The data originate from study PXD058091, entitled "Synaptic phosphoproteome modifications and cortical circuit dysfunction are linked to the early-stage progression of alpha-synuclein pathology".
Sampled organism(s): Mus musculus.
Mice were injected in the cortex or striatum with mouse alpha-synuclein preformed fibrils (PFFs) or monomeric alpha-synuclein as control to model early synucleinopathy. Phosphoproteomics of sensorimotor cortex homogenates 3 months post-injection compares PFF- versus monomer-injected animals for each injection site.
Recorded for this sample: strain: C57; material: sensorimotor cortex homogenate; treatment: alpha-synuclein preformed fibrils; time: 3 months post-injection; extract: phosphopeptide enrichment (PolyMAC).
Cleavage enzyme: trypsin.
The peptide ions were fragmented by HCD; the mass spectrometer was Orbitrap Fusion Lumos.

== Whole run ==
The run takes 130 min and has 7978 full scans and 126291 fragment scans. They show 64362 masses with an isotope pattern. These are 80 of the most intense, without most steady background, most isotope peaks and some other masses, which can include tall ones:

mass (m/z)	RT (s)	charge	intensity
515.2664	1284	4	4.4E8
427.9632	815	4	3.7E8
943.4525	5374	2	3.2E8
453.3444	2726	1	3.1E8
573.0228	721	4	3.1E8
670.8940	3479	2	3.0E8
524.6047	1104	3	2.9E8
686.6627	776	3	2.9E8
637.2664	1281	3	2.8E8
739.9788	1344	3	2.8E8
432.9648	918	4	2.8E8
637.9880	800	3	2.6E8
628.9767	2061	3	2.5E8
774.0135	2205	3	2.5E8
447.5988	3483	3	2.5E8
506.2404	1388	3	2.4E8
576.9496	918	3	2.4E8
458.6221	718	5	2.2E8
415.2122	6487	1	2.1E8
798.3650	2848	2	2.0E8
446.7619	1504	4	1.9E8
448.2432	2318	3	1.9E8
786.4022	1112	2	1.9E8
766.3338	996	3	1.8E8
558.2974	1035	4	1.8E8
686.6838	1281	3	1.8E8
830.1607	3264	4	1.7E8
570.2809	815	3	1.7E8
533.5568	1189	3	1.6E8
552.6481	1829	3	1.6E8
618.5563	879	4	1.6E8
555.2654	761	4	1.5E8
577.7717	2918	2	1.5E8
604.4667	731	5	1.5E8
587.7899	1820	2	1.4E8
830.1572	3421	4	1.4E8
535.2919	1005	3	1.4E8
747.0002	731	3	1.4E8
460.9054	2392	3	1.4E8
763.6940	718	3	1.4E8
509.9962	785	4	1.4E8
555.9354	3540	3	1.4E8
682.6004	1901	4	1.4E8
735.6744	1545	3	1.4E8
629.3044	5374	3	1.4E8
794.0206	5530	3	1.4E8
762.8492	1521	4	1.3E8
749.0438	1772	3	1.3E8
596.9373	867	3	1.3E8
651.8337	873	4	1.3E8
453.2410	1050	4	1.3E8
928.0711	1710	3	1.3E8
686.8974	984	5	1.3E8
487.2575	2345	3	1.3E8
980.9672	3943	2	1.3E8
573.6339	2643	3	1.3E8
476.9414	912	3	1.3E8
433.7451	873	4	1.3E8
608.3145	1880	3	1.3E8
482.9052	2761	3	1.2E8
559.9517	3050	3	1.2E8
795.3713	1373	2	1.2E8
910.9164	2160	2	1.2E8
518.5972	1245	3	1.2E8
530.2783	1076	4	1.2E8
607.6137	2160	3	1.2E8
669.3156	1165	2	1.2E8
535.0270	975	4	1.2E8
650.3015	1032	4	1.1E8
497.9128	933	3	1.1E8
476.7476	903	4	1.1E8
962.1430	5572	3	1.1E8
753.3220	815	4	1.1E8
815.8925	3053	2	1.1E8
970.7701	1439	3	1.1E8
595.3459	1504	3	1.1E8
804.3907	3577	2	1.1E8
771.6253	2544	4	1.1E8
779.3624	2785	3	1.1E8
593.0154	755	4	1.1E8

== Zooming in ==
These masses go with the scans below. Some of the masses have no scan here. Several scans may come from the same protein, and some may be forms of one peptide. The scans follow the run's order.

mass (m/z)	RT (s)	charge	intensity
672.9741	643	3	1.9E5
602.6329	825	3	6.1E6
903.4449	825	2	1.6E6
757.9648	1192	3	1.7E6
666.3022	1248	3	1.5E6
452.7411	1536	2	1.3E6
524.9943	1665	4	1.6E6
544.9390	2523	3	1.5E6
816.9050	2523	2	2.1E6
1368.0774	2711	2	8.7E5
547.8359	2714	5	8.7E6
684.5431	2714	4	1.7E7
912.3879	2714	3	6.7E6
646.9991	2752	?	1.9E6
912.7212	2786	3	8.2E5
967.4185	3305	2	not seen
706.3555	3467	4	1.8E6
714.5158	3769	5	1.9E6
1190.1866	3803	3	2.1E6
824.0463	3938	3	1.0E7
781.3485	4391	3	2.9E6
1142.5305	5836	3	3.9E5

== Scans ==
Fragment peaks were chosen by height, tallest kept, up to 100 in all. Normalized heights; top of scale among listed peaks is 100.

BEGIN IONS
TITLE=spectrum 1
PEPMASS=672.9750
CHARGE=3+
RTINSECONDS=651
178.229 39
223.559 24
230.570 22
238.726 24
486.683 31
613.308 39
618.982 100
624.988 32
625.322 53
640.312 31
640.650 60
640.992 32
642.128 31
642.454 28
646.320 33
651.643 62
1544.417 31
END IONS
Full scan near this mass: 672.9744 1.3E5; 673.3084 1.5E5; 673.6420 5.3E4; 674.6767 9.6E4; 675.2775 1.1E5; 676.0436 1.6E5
ID: none found

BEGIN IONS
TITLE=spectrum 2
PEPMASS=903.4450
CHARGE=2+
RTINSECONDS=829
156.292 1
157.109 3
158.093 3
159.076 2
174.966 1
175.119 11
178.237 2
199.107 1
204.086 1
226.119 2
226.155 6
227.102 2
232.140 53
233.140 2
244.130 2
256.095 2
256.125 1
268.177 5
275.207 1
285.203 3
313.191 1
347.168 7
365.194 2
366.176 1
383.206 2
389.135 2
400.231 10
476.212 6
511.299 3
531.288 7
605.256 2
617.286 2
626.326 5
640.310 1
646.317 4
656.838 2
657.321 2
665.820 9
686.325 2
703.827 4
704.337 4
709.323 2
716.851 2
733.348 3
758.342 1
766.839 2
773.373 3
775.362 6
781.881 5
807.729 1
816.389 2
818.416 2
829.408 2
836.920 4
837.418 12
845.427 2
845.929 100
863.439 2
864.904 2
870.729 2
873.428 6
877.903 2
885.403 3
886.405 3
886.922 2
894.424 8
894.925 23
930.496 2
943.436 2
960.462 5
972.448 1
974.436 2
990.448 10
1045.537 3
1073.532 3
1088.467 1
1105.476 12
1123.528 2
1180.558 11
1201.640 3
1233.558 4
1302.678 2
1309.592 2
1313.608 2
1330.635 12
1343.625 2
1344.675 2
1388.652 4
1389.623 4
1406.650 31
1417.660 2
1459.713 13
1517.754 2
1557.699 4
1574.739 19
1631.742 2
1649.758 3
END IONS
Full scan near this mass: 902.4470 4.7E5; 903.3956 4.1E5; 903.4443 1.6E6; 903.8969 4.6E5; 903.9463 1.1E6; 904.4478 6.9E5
ID: DKRPEGYNLKEEDGR (firm, 99%)
Source protein: Serine/threonine-protein phosphatase 2A 55 kDa regulatory subunit B alpha isoform (Ppp2r2a, Q6P1F6)
Marked peaks: 157.109 -> y(1)-H2O, 158.093 -> y(1)-NH3, 175.119 -> y(1), 226.119 -> b(2)-H2O, 227.102 -> b(2)-NH3, 232.140 -> y(2), 244.130 -> b(2), 285.203 -> internal KR, 347.168 -> y(3), 383.206 -> b(3)-NH3, 400.231 -> b(3), 476.212 -> y(4), 511.299 -> internal KRPE, 605.256 -> y(5), 626.326 -> b(5), 656.838 -> b(11)-H2O++, 657.321 -> b(11)-NH3++, 703.827 -> y(12)++, 733.348 -> y(6), 773.373 -> y(13)-NH3++, 781.881 -> y(13)++, 816.389 -> b(14)++, 829.408 -> y(7)-NH3, 836.920 -> y(14)-H2O++, 837.418 -> y(14)-NH3++, 845.929 -> y(14)++, 894.424 -> precursor-H2O++, 894.925 -> precursor-NH3++, 943.436 -> b(8)-NH3, 960.462 -> b(8), 1045.537 -> a(9), 1073.532 -> b(9), 1123.528 -> y(9), 1180.558 -> y(10), 1201.640 -> b(10), 1309.592 -> y(11), 1388.652 -> y(12)-H2O, 1389.623 -> y(12)-NH3, 1406.650 -> y(12), 1459.713 -> b(12), 1557.699 -> b(13)-NH3, 1574.739 -> b(13), 1631.742 -> b(14)

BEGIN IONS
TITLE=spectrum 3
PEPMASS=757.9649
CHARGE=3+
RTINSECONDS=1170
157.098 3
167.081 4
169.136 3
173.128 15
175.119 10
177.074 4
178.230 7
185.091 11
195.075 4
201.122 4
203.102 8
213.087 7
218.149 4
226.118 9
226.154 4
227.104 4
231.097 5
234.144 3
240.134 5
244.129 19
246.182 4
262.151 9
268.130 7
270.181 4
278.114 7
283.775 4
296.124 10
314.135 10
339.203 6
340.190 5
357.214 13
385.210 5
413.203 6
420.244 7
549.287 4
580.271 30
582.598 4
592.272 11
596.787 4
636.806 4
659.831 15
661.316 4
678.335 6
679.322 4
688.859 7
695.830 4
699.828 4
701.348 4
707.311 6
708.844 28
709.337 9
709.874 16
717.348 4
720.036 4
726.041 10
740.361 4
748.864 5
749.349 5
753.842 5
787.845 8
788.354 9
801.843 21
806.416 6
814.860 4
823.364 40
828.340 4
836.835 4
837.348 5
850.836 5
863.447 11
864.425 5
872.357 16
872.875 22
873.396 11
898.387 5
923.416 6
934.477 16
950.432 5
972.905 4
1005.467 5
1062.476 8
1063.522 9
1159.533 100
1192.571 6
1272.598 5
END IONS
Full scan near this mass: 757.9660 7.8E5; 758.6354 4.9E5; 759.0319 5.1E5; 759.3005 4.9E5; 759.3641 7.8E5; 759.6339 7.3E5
ID: ETTVAS[Phospho]DS[Phospho]EEEAGKEESSVK (firm, 98%)
Source protein: Protein IWS1 homolog (Iws1, Q8C1D8)
Marked peaks: 203.102 -> a(2), 213.087 -> b(2)-H2O, 231.097 -> b(2), 246.182 -> y(2), 314.135 -> b(3)-H2O, 413.203 -> b(4)-H2O, 420.244 -> y(4), 549.287 -> y(5), 596.787 -> y(11)++, 661.316 -> y(12)++, 678.335 -> y(6), 695.830 -> y(13)-H3PO4++, 806.416 -> y(7), 836.835 -> y(15)-H3PO4++, 863.447 -> y(8), 872.357 -> y(16)-H3PO4++, 934.477 -> y(9), 1063.522 -> y(10), 1192.571 -> y(11)

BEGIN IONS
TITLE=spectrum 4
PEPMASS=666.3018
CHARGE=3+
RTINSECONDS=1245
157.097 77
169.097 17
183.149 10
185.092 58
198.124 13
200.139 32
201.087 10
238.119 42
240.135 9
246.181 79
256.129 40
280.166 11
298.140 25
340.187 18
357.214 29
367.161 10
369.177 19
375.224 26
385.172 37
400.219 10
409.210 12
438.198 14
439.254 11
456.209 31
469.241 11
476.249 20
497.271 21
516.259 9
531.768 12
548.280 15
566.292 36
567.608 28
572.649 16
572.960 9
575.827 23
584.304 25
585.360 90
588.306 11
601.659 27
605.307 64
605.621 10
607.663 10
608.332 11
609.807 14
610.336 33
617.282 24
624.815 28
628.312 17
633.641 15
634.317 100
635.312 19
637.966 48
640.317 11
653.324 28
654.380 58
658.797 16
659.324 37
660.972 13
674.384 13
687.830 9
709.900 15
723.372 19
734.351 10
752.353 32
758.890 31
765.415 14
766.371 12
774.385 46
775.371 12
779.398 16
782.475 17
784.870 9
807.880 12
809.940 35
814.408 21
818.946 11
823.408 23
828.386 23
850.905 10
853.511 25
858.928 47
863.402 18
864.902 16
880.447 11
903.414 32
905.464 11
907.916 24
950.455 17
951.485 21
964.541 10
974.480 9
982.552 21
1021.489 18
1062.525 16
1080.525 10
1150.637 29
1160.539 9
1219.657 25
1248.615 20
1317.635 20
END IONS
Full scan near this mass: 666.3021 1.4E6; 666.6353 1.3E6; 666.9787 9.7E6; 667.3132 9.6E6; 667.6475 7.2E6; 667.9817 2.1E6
ID: T[Phospho]PSKEDVEKEGEENGLR (tentative, 50%); TPS[Phospho]KEDVEKEGEENGLR (tentative, 40%)
Same sequence; the site is what is uncertain.
Source protein: R3H domain-containing protein 2 (R3hdm2, Q80TM6)
Marked peaks, assuming the first: 516.259 -> y(9)++, 588.306 -> y(5), 633.641 -> precursor-H3PO4+++, 687.830 -> y(12)++, 752.353 -> y(13)++, 774.385 -> y(7), 807.880 -> y(14)-NH3++, 850.905 -> y(15)-H2O++, 903.414 -> y(8), 1160.539 -> y(10)

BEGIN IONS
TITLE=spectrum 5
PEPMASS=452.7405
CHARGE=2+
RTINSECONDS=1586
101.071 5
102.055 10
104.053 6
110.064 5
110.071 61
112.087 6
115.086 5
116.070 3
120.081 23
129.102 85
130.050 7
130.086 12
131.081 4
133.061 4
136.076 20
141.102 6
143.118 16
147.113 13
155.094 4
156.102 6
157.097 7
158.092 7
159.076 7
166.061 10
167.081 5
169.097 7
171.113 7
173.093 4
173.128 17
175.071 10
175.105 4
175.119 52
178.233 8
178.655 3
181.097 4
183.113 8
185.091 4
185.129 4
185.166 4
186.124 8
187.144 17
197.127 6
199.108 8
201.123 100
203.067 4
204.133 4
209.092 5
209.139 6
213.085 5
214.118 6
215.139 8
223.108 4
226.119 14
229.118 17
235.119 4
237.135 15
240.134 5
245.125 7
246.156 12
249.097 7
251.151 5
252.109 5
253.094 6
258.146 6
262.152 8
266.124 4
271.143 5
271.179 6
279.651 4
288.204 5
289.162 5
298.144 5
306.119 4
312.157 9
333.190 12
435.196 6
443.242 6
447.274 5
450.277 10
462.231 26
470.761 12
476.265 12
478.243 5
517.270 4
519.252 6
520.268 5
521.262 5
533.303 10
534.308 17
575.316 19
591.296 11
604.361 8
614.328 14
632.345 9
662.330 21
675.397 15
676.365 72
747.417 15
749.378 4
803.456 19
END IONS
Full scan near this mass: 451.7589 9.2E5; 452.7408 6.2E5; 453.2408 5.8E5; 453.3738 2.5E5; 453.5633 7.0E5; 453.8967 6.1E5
ID: DITLEASR (good, 95%)
Source protein: Serine/threonine-protein phosphatase 2A 55 kDa regulatory subunit B alpha isoform (Ppp2r2a, Q6P1F6)
Marked peaks: 102.055 -> immonium E, 112.087 -> immonium R-NH3, 158.092 -> y(1)-NH3, 175.119 -> y(1), 201.123 -> a(2), 223.108 -> y(4)-NH3++, 229.118 -> b(2), 245.125 -> y(2)-NH3, 262.152 -> y(2), 279.651 -> y(5)-NH3++, 312.157 -> b(3)-H2O, 333.190 -> y(3), 462.231 -> y(4), 575.316 -> y(5), 676.365 -> y(6)

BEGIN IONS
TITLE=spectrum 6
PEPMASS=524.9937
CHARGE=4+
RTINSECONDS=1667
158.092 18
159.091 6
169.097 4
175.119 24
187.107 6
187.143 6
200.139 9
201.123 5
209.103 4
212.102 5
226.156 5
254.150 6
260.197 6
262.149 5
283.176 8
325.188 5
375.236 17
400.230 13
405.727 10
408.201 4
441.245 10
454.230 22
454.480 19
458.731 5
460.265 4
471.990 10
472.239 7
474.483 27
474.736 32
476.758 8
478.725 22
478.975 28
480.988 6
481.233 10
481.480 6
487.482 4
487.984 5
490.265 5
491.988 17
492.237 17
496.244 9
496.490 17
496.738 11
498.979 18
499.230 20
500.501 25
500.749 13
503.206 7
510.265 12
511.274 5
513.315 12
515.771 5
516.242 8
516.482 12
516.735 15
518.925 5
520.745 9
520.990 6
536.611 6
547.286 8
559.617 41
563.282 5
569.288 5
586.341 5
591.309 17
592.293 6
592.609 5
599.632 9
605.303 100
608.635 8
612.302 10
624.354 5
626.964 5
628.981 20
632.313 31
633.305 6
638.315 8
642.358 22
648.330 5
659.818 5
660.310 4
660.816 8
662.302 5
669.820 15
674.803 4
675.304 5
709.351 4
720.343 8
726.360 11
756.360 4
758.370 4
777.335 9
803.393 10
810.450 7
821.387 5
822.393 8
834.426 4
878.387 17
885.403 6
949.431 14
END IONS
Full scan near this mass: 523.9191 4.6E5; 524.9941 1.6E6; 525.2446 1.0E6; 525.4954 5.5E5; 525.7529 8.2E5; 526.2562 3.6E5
ID: NAHS[Phospho]RLESYRPDTDLSR (firm, 98%)
Source protein: Cyclin-Y (Ccny, Q8BGU5)
Marked peaks: 158.092 -> a(2), 175.119 -> y(1), 262.149 -> y(2), 375.236 -> y(3), 478.725 -> y(15)++++, 478.975 -> y(15)++++ isotope, 490.265 -> y(4), 500.501 -> precursor-H3PO4++++, 500.749 -> precursor-H3PO4++++ isotope, 520.745 -> precursor-NH3++++, 536.611 -> y(13)+++, 591.309 -> y(5), 605.303 -> y(10)++, 660.816 -> y(11)-H2O++, 669.820 -> y(11)++, 726.360 -> y(12)++, 803.393 -> y(7)

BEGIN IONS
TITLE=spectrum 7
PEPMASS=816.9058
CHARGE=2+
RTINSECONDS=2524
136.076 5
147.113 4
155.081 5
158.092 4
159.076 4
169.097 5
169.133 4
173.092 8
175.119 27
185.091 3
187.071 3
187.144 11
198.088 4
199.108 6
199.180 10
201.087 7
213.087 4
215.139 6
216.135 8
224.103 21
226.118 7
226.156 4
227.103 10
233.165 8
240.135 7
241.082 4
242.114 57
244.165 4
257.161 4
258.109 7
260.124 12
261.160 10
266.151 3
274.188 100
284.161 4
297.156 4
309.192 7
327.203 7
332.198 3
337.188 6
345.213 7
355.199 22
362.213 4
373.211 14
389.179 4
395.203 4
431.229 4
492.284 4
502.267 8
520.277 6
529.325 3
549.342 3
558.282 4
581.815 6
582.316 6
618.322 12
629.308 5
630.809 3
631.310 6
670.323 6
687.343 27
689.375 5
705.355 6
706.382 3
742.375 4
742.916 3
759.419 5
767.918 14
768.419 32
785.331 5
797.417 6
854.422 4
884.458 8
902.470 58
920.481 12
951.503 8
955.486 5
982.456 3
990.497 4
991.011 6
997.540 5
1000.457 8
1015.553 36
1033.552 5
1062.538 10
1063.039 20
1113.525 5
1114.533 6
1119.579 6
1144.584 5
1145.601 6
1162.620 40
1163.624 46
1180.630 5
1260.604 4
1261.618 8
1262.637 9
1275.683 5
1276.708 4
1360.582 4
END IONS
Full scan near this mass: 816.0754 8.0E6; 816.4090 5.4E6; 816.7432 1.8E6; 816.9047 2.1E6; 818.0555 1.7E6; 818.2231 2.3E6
ID: ASTIFLS[Phospho]KSQTDVR (good, 85%); ASTIFLSKS[Phospho]QTDVR (speculative, 10%)
Same sequence; the site is what is uncertain.
Source protein: Cyclin-Y (Ccny, Q8BGU5) (or a close relative)
Marked peaks, assuming the first: 158.092 -> y(1)-NH3, 159.076 -> b(2), 175.119 -> y(1), 187.144 -> internal TI-CO, 215.139 -> internal TI, 216.135 -> internal KS, 233.165 -> internal IF-CO, 242.114 -> b(3)-H2O, 257.161 -> y(2)-NH3, 260.124 -> b(3), 261.160 -> internal IF, 274.188 -> y(2), 345.213 -> a(4), 355.199 -> b(4)-H2O, 373.211 -> b(4), 492.284 -> a(5), 502.267 -> b(5)-H2O, 520.277 -> b(5), 581.815 -> y(10)-H3PO4++, 582.316 -> y(10)-H3PO4++ isotope, 618.322 -> y(5), 630.809 -> y(10)++, 687.343 -> y(11)++, 705.355 -> y(6), 767.918 -> precursor-H3PO4++, 902.470 -> y(8)-H3PO4, 1000.457 -> y(8), 1015.553 -> y(9)-H3PO4, 1113.525 -> y(9), 1114.533 -> y(9) isotope, 1162.620 -> y(10)-H3PO4, 1163.624 -> y(10)-H3PO4 isotope, 1260.604 -> y(10), 1275.683 -> y(11)-H3PO4

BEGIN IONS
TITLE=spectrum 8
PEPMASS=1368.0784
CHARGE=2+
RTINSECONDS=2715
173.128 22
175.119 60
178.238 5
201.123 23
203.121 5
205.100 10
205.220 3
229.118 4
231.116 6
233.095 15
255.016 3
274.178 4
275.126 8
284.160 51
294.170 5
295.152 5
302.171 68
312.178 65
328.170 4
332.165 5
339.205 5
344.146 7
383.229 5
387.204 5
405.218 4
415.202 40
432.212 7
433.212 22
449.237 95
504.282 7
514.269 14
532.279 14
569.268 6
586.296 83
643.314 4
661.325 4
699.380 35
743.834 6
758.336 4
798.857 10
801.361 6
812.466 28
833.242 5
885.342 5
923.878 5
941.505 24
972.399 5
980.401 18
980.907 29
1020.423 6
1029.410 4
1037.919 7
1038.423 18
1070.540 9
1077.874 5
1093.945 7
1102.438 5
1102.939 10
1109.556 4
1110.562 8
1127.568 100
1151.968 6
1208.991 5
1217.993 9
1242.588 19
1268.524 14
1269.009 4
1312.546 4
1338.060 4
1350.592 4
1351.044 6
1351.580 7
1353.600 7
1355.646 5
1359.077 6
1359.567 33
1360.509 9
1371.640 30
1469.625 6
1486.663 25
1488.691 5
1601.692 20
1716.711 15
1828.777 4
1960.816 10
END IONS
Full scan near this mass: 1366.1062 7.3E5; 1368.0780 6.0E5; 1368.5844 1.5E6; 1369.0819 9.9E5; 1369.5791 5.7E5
ID: SLTMVEDNEDDDEDGEELLHHHR (firm, 99%)
Source protein: Prelamin-A/C (Lmna, P48678)
Marked peaks: 173.128 -> a(2), 175.119 -> y(1), 201.123 -> b(2), 203.121 -> internal MV-CO, 205.100 -> internal TM-CO, 229.118 -> internal VE, 231.116 -> internal MV, 233.095 -> internal TM, 274.178 -> a(3), 275.126 -> internal HH, 284.160 -> b(3)-H2O, 295.152 -> y(2)-NH3, 302.171 -> b(3), 312.178 -> y(2), 332.165 -> internal TMV, 344.146 -> internal VED, 405.218 -> a(4), 415.202 -> b(4)-H2O, 432.212 -> y(3)-NH3, 433.212 -> b(4), 449.237 -> y(3), 504.282 -> a(5), 514.269 -> b(5)-H2O, 532.279 -> b(5), 569.268 -> y(4)-NH3, 586.296 -> y(4), 643.314 -> b(6)-H2O, 661.325 -> b(6), 699.380 -> y(5), 743.834 -> y(12)++, 758.336 -> b(7)-H2O, 801.361 -> y(13)++, 812.466 -> y(6), 941.505 -> y(7), 980.401 -> y(16)++, 980.907 -> y(16)++ isotope, 1029.410 -> y(17)-NH3++, 1037.919 -> y(17)++, 1070.540 -> y(8), 1102.438 -> y(18)++, 1102.939 -> y(18)++ isotope, 1109.556 -> y(9)-H2O, 1127.568 -> y(9), 1151.968 -> y(19)++, 1208.991 -> y(20)-NH3++, 1242.588 -> y(10), 1359.077 -> precursor-H2O++, 1359.567 -> precursor-NH3++, 1371.640 -> y(11), 1469.625 -> y(12)-NH3, 1486.663 -> y(12), 1601.692 -> y(13), 1716.711 -> y(14)

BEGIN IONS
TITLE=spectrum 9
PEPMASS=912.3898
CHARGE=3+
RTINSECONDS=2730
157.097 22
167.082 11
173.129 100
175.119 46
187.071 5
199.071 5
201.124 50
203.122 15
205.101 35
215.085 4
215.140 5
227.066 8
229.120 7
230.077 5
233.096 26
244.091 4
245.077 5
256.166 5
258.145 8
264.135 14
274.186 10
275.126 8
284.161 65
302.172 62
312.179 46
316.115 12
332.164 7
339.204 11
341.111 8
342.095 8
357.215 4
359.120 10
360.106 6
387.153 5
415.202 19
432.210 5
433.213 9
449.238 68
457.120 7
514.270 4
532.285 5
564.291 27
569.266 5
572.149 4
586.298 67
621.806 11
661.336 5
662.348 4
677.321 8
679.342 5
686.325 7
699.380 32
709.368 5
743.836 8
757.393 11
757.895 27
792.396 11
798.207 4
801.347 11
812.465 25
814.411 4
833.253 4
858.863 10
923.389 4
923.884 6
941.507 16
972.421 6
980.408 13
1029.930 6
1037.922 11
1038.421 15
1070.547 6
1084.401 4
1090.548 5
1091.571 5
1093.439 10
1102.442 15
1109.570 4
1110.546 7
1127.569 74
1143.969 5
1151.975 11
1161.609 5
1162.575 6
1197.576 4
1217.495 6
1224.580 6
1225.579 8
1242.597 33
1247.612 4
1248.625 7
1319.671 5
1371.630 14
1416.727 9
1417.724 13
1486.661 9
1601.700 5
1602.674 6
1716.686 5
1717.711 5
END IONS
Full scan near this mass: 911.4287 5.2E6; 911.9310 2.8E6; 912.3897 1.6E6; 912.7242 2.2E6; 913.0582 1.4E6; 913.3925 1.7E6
Same neutral mass as scan 8, at another charge and at about the same time. Recurring here: scan 8's y(12), y(12)++, y(13), y(13)++, y(16)++, y(17)++, y(18)++ and y(19)++.
ID: SLTMVEDNEDDDEDGEELLHHHR (firm, 99%)
Source protein: Prelamin-A/C (Lmna, P48678)
Marked peaks: 173.129 -> a(2), 175.119 -> y(1), 187.071 -> internal GE, 201.124 -> b(2), 205.101 -> internal TM-CO, 215.085 -> internal TM-H2O, 215.140 -> internal LT, 227.066 -> internal ED-H2O, 229.120 -> internal VE, 230.077 -> internal DN, 233.096 -> internal TM, 244.091 -> internal NE, 245.077 -> internal ED, 275.126 -> internal HH, 284.161 -> b(3)-H2O, 302.172 -> b(3), 312.179 -> y(2), 316.115 -> internal GEE, 332.164 -> internal TMV, 341.111 -> internal EDN-H2O, 342.095 -> internal EDD-H2O, 359.120 -> internal EDN, 360.106 -> internal EDD, 415.202 -> b(4)-H2O, 432.210 -> y(3)-NH3, 433.213 -> b(4), 449.238 -> y(3), 514.270 -> b(5)-H2O, 532.285 -> b(5), 564.291 -> y(9)++, 569.266 -> y(4)-NH3, 586.298 -> y(4), 621.806 -> y(10)++, 677.321 -> y(11)-H2O++, 686.325 -> y(11)++, 699.380 -> y(5), 743.836 -> y(12)++, 801.347 -> y(13)++, 812.465 -> y(6), 858.863 -> y(14)++, 923.389 -> y(15)++, 923.884 -> y(15)++ isotope, 941.507 -> y(7), 980.408 -> y(16)++, 1037.922 -> y(17)++, 1038.421 -> y(17)++ isotope, 1070.547 -> y(8), 1093.439 -> y(18)-H2O++, 1102.442 -> y(18)++, 1109.570 -> y(9)-H2O, 1110.546 -> y(9)-NH3, 1127.569 -> y(9), 1143.969 -> b(20)++, 1151.975 -> y(19)++, 1217.495 -> y(20)++, 1224.580 -> y(10)-H2O, 1225.579 -> y(10)-NH3, 1242.597 -> y(10), 1371.630 -> y(11), 1486.661 -> y(12), 1601.700 -> y(13)

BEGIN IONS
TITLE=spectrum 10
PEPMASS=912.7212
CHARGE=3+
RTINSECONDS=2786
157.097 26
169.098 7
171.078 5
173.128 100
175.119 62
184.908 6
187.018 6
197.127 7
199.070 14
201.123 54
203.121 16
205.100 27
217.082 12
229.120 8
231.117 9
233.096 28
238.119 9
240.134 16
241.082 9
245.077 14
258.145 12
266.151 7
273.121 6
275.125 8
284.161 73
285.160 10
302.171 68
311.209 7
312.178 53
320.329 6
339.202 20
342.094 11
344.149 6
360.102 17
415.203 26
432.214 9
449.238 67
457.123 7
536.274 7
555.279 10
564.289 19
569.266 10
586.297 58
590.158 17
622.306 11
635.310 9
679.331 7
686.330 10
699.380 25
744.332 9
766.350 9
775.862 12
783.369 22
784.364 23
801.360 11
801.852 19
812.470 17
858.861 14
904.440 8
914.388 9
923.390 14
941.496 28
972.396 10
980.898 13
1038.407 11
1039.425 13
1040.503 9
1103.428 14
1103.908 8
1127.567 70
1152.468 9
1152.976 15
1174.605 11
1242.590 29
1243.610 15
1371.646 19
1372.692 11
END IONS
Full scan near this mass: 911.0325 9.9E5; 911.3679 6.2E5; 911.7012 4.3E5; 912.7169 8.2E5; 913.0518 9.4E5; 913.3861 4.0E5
Compared with scan 9, the neutral mass is about 0.99 Da heavier. The peaks in common include scan 9's y(9), y(9)++, y(10), y(11), y(11)++, y(13)++, y(14)++ and y(15)++. Moved by the same mass, divided by the ion's charge: that scan's y(16)++ to 980.898, y(17)++ to 1038.407, y(19)++ to 1152.468.
ID: SLTMVEDN[Deamidated]EDDDEDGEELLHHHR (firm, 98%)
Source protein: Prelamin-A/C (Lmna, P48678)
Marked peaks: 173.128 -> a(2), 175.119 -> y(1), 201.123 -> b(2), 203.121 -> internal MV-CO, 205.100 -> internal TM-CO, 217.082 -> internal ED-CO, 229.120 -> internal VE, 231.117 -> internal MV, 233.096 -> internal TM, 245.077 -> internal ED, 275.125 -> internal HH, 284.161 -> b(3)-H2O, 302.171 -> b(3), 312.178 -> y(2), 342.094 -> internal EDN[Deamidated]-H2O, 360.102 -> internal EDN[Deamidated], 415.203 -> b(4)-H2O, 432.214 -> y(3)-NH3, 449.238 -> y(3), 555.279 -> y(9)-H2O++, 564.289 -> y(9)++, 569.266 -> y(4)-NH3, 586.297 -> y(4), 686.330 -> y(11)++, 699.380 -> y(5), 801.360 -> y(13)++, 812.470 -> y(6), 858.861 -> y(14)++, 914.388 -> y(15)-H2O++, 923.390 -> y(15)++, 941.496 -> y(7), 972.396 -> y(16)-NH3++, 980.898 -> y(16)++, 1038.407 -> y(17)++, 1127.567 -> y(9), 1152.468 -> y(19)++, 1152.976 -> y(19)++ isotope, 1242.590 -> y(10), 1371.646 -> y(11)

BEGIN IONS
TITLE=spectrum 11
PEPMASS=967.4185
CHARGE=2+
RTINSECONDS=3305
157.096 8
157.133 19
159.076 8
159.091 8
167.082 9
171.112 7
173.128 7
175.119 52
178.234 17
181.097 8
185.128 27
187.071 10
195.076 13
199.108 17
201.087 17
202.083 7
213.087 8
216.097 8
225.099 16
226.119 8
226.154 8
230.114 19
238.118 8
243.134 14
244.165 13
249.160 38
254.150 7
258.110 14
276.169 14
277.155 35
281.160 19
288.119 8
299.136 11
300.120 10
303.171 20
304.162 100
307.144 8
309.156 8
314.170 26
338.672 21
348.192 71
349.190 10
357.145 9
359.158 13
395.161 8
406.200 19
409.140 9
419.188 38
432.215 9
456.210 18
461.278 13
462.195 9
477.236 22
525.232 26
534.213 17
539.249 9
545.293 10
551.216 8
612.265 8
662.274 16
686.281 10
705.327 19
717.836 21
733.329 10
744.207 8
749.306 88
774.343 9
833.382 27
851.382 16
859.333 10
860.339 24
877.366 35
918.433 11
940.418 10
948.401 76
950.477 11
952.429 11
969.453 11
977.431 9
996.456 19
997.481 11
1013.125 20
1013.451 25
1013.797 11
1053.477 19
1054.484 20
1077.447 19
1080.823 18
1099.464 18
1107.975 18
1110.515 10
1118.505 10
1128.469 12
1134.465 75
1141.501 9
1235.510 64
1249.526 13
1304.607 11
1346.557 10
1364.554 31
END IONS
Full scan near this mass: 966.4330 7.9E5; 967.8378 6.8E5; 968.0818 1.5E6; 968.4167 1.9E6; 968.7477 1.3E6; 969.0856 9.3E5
ID: GVSPTQETGEAQSQDDER (firm, 99%)
Source protein: Myotubularin-related protein 5 (Sbf1, Q6ZPE2)
Marked peaks: 157.096 -> b(2), 175.119 -> y(1), 226.119 -> b(3)-H2O, 258.110 -> internal GEA, 288.119 -> internal ETG, 304.162 -> y(2), 359.158 -> internal TQE, 419.188 -> y(3), 456.210 -> internal PTQE, 534.213 -> y(4), 662.274 -> y(5), 749.306 -> y(6), 860.339 -> y(7)-NH3, 877.366 -> y(7), 948.401 -> y(8), 1077.447 -> y(9), 1134.465 -> y(10), 1235.510 -> y(11), 1346.557 -> y(12)-H2O, 1364.554 -> y(12)

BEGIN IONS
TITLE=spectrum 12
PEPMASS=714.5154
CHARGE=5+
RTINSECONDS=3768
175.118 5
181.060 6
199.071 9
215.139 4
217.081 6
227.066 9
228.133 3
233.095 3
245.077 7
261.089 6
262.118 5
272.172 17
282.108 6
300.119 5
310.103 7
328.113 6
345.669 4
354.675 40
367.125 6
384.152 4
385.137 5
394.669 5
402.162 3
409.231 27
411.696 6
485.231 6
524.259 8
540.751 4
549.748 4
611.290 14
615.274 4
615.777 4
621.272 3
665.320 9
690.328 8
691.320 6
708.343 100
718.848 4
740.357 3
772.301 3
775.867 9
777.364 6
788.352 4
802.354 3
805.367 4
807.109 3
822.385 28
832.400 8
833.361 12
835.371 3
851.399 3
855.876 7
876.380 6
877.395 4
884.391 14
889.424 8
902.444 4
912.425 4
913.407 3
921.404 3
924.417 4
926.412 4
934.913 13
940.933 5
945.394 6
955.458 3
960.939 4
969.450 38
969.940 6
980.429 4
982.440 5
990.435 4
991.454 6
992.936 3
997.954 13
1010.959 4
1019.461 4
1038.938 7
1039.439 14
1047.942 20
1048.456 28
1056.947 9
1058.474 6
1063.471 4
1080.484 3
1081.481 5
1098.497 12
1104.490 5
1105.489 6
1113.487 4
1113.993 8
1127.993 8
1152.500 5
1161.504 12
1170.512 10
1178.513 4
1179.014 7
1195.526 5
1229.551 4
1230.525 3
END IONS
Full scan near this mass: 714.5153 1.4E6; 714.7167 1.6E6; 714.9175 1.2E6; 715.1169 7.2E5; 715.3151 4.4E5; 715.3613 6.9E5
ID: EDTGC[Carbamidomethyl]NLQHISDRENIDDLNMEFNPSDHPR (good, 90%)
Source protein: Cyclin-Y (Ccny, Q8BGU5)
Marked peaks: 175.118 -> y(1), 217.081 -> a(2), 227.066 -> b(2)-H2O, 228.133 -> internal NL, 233.095 -> internal ME-CO, 245.077 -> b(2), 261.089 -> internal ME, 262.118 -> internal FN, 272.172 -> y(2), 282.108 -> internal PSD-H2O, 300.119 -> internal PSD, 328.113 -> b(3)-H2O, 345.669 -> y(6)-H2O++, 354.675 -> y(6)++, 385.137 -> b(4)-H2O, 409.231 -> y(3), 411.696 -> y(7)++, 485.231 -> y(8)++, 524.259 -> y(4), 540.751 -> y(9)-H2O++, 549.748 -> y(9)++, 611.290 -> y(5), 615.274 -> y(10)++, 615.777 -> y(10)++ isotope, 690.328 -> y(6)-H2O, 691.320 -> y(6)-NH3, 708.343 -> y(6), 805.367 -> y(7)-NH3, 822.385 -> y(7), 876.380 -> b(15)-H2O++, 969.450 -> y(8), 990.435 -> b(17)-H2O++, 1047.942 -> b(18)-H2O++, 1056.947 -> b(18)++, 1080.484 -> y(9)-H2O, 1098.497 -> y(9), 1104.490 -> b(19)-H2O++, 1113.487 -> b(19)++, 1113.993 -> b(19)++ isotope, 1161.504 -> b(20)-H2O++, 1170.512 -> b(20)++

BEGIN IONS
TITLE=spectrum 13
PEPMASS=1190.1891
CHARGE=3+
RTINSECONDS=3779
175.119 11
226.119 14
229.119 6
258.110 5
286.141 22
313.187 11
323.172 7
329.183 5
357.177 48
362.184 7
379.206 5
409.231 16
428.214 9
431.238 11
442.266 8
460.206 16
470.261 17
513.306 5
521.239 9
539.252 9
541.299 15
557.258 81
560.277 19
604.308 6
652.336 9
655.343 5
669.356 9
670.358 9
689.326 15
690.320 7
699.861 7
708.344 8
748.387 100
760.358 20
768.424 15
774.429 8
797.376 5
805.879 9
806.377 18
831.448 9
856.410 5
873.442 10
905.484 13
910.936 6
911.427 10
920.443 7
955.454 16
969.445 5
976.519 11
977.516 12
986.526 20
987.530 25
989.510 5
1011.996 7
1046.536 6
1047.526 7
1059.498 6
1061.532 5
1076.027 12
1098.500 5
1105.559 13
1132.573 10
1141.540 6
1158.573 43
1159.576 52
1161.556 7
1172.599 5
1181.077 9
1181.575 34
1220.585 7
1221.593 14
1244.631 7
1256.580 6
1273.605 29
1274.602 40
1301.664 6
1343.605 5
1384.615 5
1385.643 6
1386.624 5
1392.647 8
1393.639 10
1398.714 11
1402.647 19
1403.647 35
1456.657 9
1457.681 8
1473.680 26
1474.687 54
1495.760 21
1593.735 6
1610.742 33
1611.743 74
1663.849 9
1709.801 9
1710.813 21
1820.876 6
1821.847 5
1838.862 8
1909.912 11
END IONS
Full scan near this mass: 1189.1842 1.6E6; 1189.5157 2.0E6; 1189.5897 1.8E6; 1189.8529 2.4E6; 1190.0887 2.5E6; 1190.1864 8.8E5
Same neutral mass as scan 12, in a different charge state and at about the same time. Shared peaks include that scan's y(1), y(3), y(6), y(8) and y(9).
ID: EDTGC[Carbamidomethyl]NLQHISDRENIDDLNMEFNPSDHPR (tentative, 60%); something else (tentative, 40%)
Source protein: Cyclin-Y (Ccny, Q8BGU5), if the peptide is right
Marked peaks: 175.119 -> y(1), 409.231 -> y(3), 690.320 -> y(6)-H2O, 708.344 -> y(6), 969.445 -> y(8), 1098.500 -> y(9), 1343.605 -> y(11), 1456.657 -> y(12)

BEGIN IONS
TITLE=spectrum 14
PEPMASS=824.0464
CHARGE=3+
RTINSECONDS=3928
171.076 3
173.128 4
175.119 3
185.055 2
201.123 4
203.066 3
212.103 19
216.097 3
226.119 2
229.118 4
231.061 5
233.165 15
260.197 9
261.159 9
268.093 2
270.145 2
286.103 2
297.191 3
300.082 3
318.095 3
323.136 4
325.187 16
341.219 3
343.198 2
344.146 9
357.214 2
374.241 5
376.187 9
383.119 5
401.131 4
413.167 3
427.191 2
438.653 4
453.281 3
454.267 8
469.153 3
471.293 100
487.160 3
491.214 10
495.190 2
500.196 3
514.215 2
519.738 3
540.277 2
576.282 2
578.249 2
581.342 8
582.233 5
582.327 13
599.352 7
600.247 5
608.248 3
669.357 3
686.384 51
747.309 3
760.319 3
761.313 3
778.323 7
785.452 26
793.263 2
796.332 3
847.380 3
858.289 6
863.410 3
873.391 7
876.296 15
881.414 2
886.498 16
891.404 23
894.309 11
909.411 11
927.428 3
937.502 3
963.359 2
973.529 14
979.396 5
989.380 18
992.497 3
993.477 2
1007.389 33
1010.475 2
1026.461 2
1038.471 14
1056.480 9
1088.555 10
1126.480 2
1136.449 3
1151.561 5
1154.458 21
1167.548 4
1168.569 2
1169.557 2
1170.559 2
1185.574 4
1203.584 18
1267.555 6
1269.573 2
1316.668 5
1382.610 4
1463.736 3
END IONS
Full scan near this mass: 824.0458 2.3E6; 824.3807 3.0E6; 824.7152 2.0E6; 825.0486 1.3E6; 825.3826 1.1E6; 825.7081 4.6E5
ID: KYS[Phospho]SC[Carbamidomethyl]STIFLDDSTVSQPNLK (tentative, 45%); KYSS[Phospho]C[Carbamidomethyl]STIFLDDSTVSQPNLK (tentative, 45%); KYSSC[Carbamidomethyl]S[Phospho]TIFLDDSTVSQPNLK (speculative, 5%)
Same sequence; the site is what is uncertain.
Source protein: Cyclin-Y (Ccny, Q8BGU5)
Marked peaks, assuming the first: 173.128 -> internal TV-CO, 185.055 -> internal DS-H2O, 201.123 -> internal TV, 203.066 -> internal DS, 212.103 -> internal PN, 216.097 -> internal SQ, 226.119 -> internal QP, 229.118 -> internal LD, 231.061 -> internal DD, 233.165 -> internal IF-CO, 260.197 -> y(2), 261.159 -> internal IF, 300.082 -> internal DDS-H2O, 318.095 -> internal DDS, 325.187 -> internal PNL, 344.146 -> internal LDD, 357.214 -> y(3)-NH3, 374.241 -> y(3), 376.187 -> internal FLD, 427.191 -> internal SQPN, 438.653 -> b(7)-H2O++, 453.281 -> y(4)-H2O, 454.267 -> y(4)-NH3, 471.293 -> y(4), 491.214 -> internal FLDD, 495.190 -> b(8)-H2O++, 582.327 -> y(5)-NH3, 599.352 -> y(5), 608.248 -> b(5)-H3PO4, 669.357 -> y(6)-NH3, 686.384 -> y(6), 785.452 -> y(7), 793.263 -> b(6), 796.332 -> b(7)-H3PO4, 876.296 -> b(7)-H2O, 886.498 -> y(8), 894.309 -> b(7), 909.411 -> b(8)-H3PO4, 973.529 -> y(9), 979.396 -> a(8), 989.380 -> b(8)-H2O, 1007.389 -> b(8), 1056.480 -> b(9)-H3PO4, 1088.555 -> y(10), 1136.449 -> b(9)-H2O, 1154.458 -> b(9), 1169.557 -> b(10)-H3PO4, 1170.559 -> b(10)-H3PO4 isotope, 1185.574 -> y(11)-H2O, 1203.584 -> y(11), 1267.555 -> b(10), 1316.668 -> y(12), 1463.736 -> y(13)

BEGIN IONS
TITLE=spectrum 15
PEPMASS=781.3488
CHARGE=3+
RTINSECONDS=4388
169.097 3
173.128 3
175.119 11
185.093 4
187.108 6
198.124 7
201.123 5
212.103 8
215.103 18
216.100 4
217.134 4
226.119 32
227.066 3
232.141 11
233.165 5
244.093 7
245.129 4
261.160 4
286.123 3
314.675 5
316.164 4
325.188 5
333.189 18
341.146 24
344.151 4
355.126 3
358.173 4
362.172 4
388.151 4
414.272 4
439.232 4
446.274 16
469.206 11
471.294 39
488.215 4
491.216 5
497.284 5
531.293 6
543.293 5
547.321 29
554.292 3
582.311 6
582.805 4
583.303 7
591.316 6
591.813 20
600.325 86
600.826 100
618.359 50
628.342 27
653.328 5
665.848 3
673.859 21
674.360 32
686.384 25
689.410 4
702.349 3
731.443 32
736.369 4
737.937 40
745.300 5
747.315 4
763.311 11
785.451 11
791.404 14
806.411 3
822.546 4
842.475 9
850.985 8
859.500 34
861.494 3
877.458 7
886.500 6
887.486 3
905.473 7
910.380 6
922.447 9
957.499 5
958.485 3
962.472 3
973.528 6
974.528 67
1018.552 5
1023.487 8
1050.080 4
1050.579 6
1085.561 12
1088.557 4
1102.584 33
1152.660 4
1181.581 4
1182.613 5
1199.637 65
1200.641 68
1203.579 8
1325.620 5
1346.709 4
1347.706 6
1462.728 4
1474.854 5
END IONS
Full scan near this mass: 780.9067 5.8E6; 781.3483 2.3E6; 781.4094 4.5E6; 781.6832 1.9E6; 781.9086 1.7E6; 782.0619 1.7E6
ID: YSSC[Carbamidomethyl]S[Phospho]TIFLDDSTVSQPNLK (speculative, 25%); YS[Phospho]SC[Carbamidomethyl]STIFLDDSTVSQPNLK (speculative, 25%); YSSC[Carbamidomethyl]ST[Phospho]IFLDDSTVSQPNLK (speculative, 20%); YSS[Phospho]C[Carbamidomethyl]STIFLDDSTVSQPNLK (speculative, 20%)
Same sequence; the site is what is uncertain.
Source protein: Cyclin-Y (Ccny, Q8BGU5)
Marked peaks, assuming the first: 471.294 -> y(4), 686.384 -> y(6), 785.451 -> y(7), 886.500 -> y(8), 973.528 -> y(9), 1088.557 -> y(10), 1203.579 -> y(11)
Probably co-isolated: VDFPQDQLATLTGR (2+), giving 175.119 -> y(1), 215.103 -> b(2), 232.141 -> y(2), 333.189 -> y(3), 362.172 -> b(3), 446.274 -> y(4), 547.321 -> y(5), 618.359 -> y(6), 731.443 -> y(7), 859.500 -> y(8), 974.528 -> y(9), 1102.584 -> y(10), 1199.637 -> y(11), 1346.709 -> y(12)

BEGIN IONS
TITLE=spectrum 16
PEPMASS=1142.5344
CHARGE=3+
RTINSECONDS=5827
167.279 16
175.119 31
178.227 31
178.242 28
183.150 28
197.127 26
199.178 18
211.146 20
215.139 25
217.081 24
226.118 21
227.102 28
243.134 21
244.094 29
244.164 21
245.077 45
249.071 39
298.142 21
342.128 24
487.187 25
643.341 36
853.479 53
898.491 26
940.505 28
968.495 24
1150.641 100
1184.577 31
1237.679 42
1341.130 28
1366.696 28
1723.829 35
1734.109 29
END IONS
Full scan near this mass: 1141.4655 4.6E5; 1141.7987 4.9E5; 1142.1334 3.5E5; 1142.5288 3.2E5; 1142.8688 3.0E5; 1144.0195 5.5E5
ID: EDSPAS[Phospho]PPPEDSLVSLPMEESPLSPLPEELR selected as M+1 (tentative, 45%); EDS[Phospho]PASPPPEDSLVSLPMEESPLSPLPEELR selected as M+1 (speculative, 35%); something else (speculative, 20%)
Same sequence; the site is what is uncertain.
Source protein: Histone-lysine N-methyltransferase 2D (Kmt2d, Q6PDK2), if the peptide is right
Marked peaks, assuming the first: 175.119 -> y(1), 183.150 -> internal LP-CO, 211.146 -> internal LP, 215.139 -> internal EL-CO, 217.081 -> a(2), 227.102 -> internal PE, 243.134 -> internal EL, 245.077 -> b(2), 342.128 -> internal PED, 487.187 -> internal PMEE, 643.341 -> y(5), 853.479 -> y(7), 940.505 -> y(8), 1150.641 -> y(10), 1237.679 -> y(11), 1366.696 -> y(12), 1723.829 -> y(15)

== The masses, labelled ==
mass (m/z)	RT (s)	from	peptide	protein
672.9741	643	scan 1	unknown	-
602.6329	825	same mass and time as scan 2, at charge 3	DKRPEGYNLKEEDGR	Ppp2r2a
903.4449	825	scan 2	DKRPEGYNLKEEDGR	Ppp2r2a
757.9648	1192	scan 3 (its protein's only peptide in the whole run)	ETTVAS[Phospho]DS[Phospho]EEEAGKEESSVK	Iws1 (rests on one peptide)
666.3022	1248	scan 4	T[Phospho]PSKEDVEKEGEENGLR (site uncertain)	R3hdm2
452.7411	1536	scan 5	DITLEASR	Ppp2r2a
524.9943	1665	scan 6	NAHS[Phospho]RLESYRPDTDLSR	Ccny
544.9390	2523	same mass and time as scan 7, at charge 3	ASTIFLS[Phospho]KSQTDVR (site uncertain)	Ccny (or a close relative)
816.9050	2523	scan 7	ASTIFLS[Phospho]KSQTDVR (site uncertain)	Ccny (or a close relative)
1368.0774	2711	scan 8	SLTMVEDNEDDDEDGEELLHHHR	Lmna
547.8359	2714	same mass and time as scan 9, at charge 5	SLTMVEDNEDDDEDGEELLHHHR	Lmna
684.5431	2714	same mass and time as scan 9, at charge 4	SLTMVEDNEDDDEDGEELLHHHR	Lmna
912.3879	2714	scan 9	SLTMVEDNEDDDEDGEELLHHHR	Lmna
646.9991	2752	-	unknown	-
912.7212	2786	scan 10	SLTMVEDN[Deamidated]EDDDEDGEELLHHHR	Lmna
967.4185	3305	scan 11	GVSPTQETGEAQSQDDER	Sbf1
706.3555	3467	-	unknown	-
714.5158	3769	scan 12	EDTGC[Carbamidomethyl]NLQHISDRENIDDLNMEFNPSDHPR	Ccny
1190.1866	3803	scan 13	EDTGC[Carbamidomethyl]NLQHISDRENIDDLNMEFNPSDHPR (uncertain)	Ccny, if the peptide is right
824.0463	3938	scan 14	KYS[Phospho]SC[Carbamidomethyl]STIFLDDSTVSQPNLK (site uncertain)	Ccny
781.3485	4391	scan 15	YSSC[Carbamidomethyl]S[Phospho]TIFLDDSTVSQPNLK (site uncertain)	Ccny
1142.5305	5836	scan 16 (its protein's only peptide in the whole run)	EDSPAS[Phospho]PPPEDSLVSLPMEESPLSPLPEELR selected as M+1 (only a guess)	Kmt2d, if the peptide is right (rests on one peptide)

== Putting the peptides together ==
- Scans 2 and 5: 2 peptides of Serine/threonine-protein phosphatase 2A 55 kDa regulatory subunit B alpha isoform (Ppp2r2a, Q6P1F6). These scans cover residues 128-142 and 376-383 of its 447 residues.
- Scans 6, 7, 12, 14 and 15: 5 peptides of Cyclin-Y (Ccny, Q8BGU5). These scans cover residues 18-78 and 97-117 of its 341 residues. 1 of the peptides could also come from a close relative. Scan 13 may belong here too.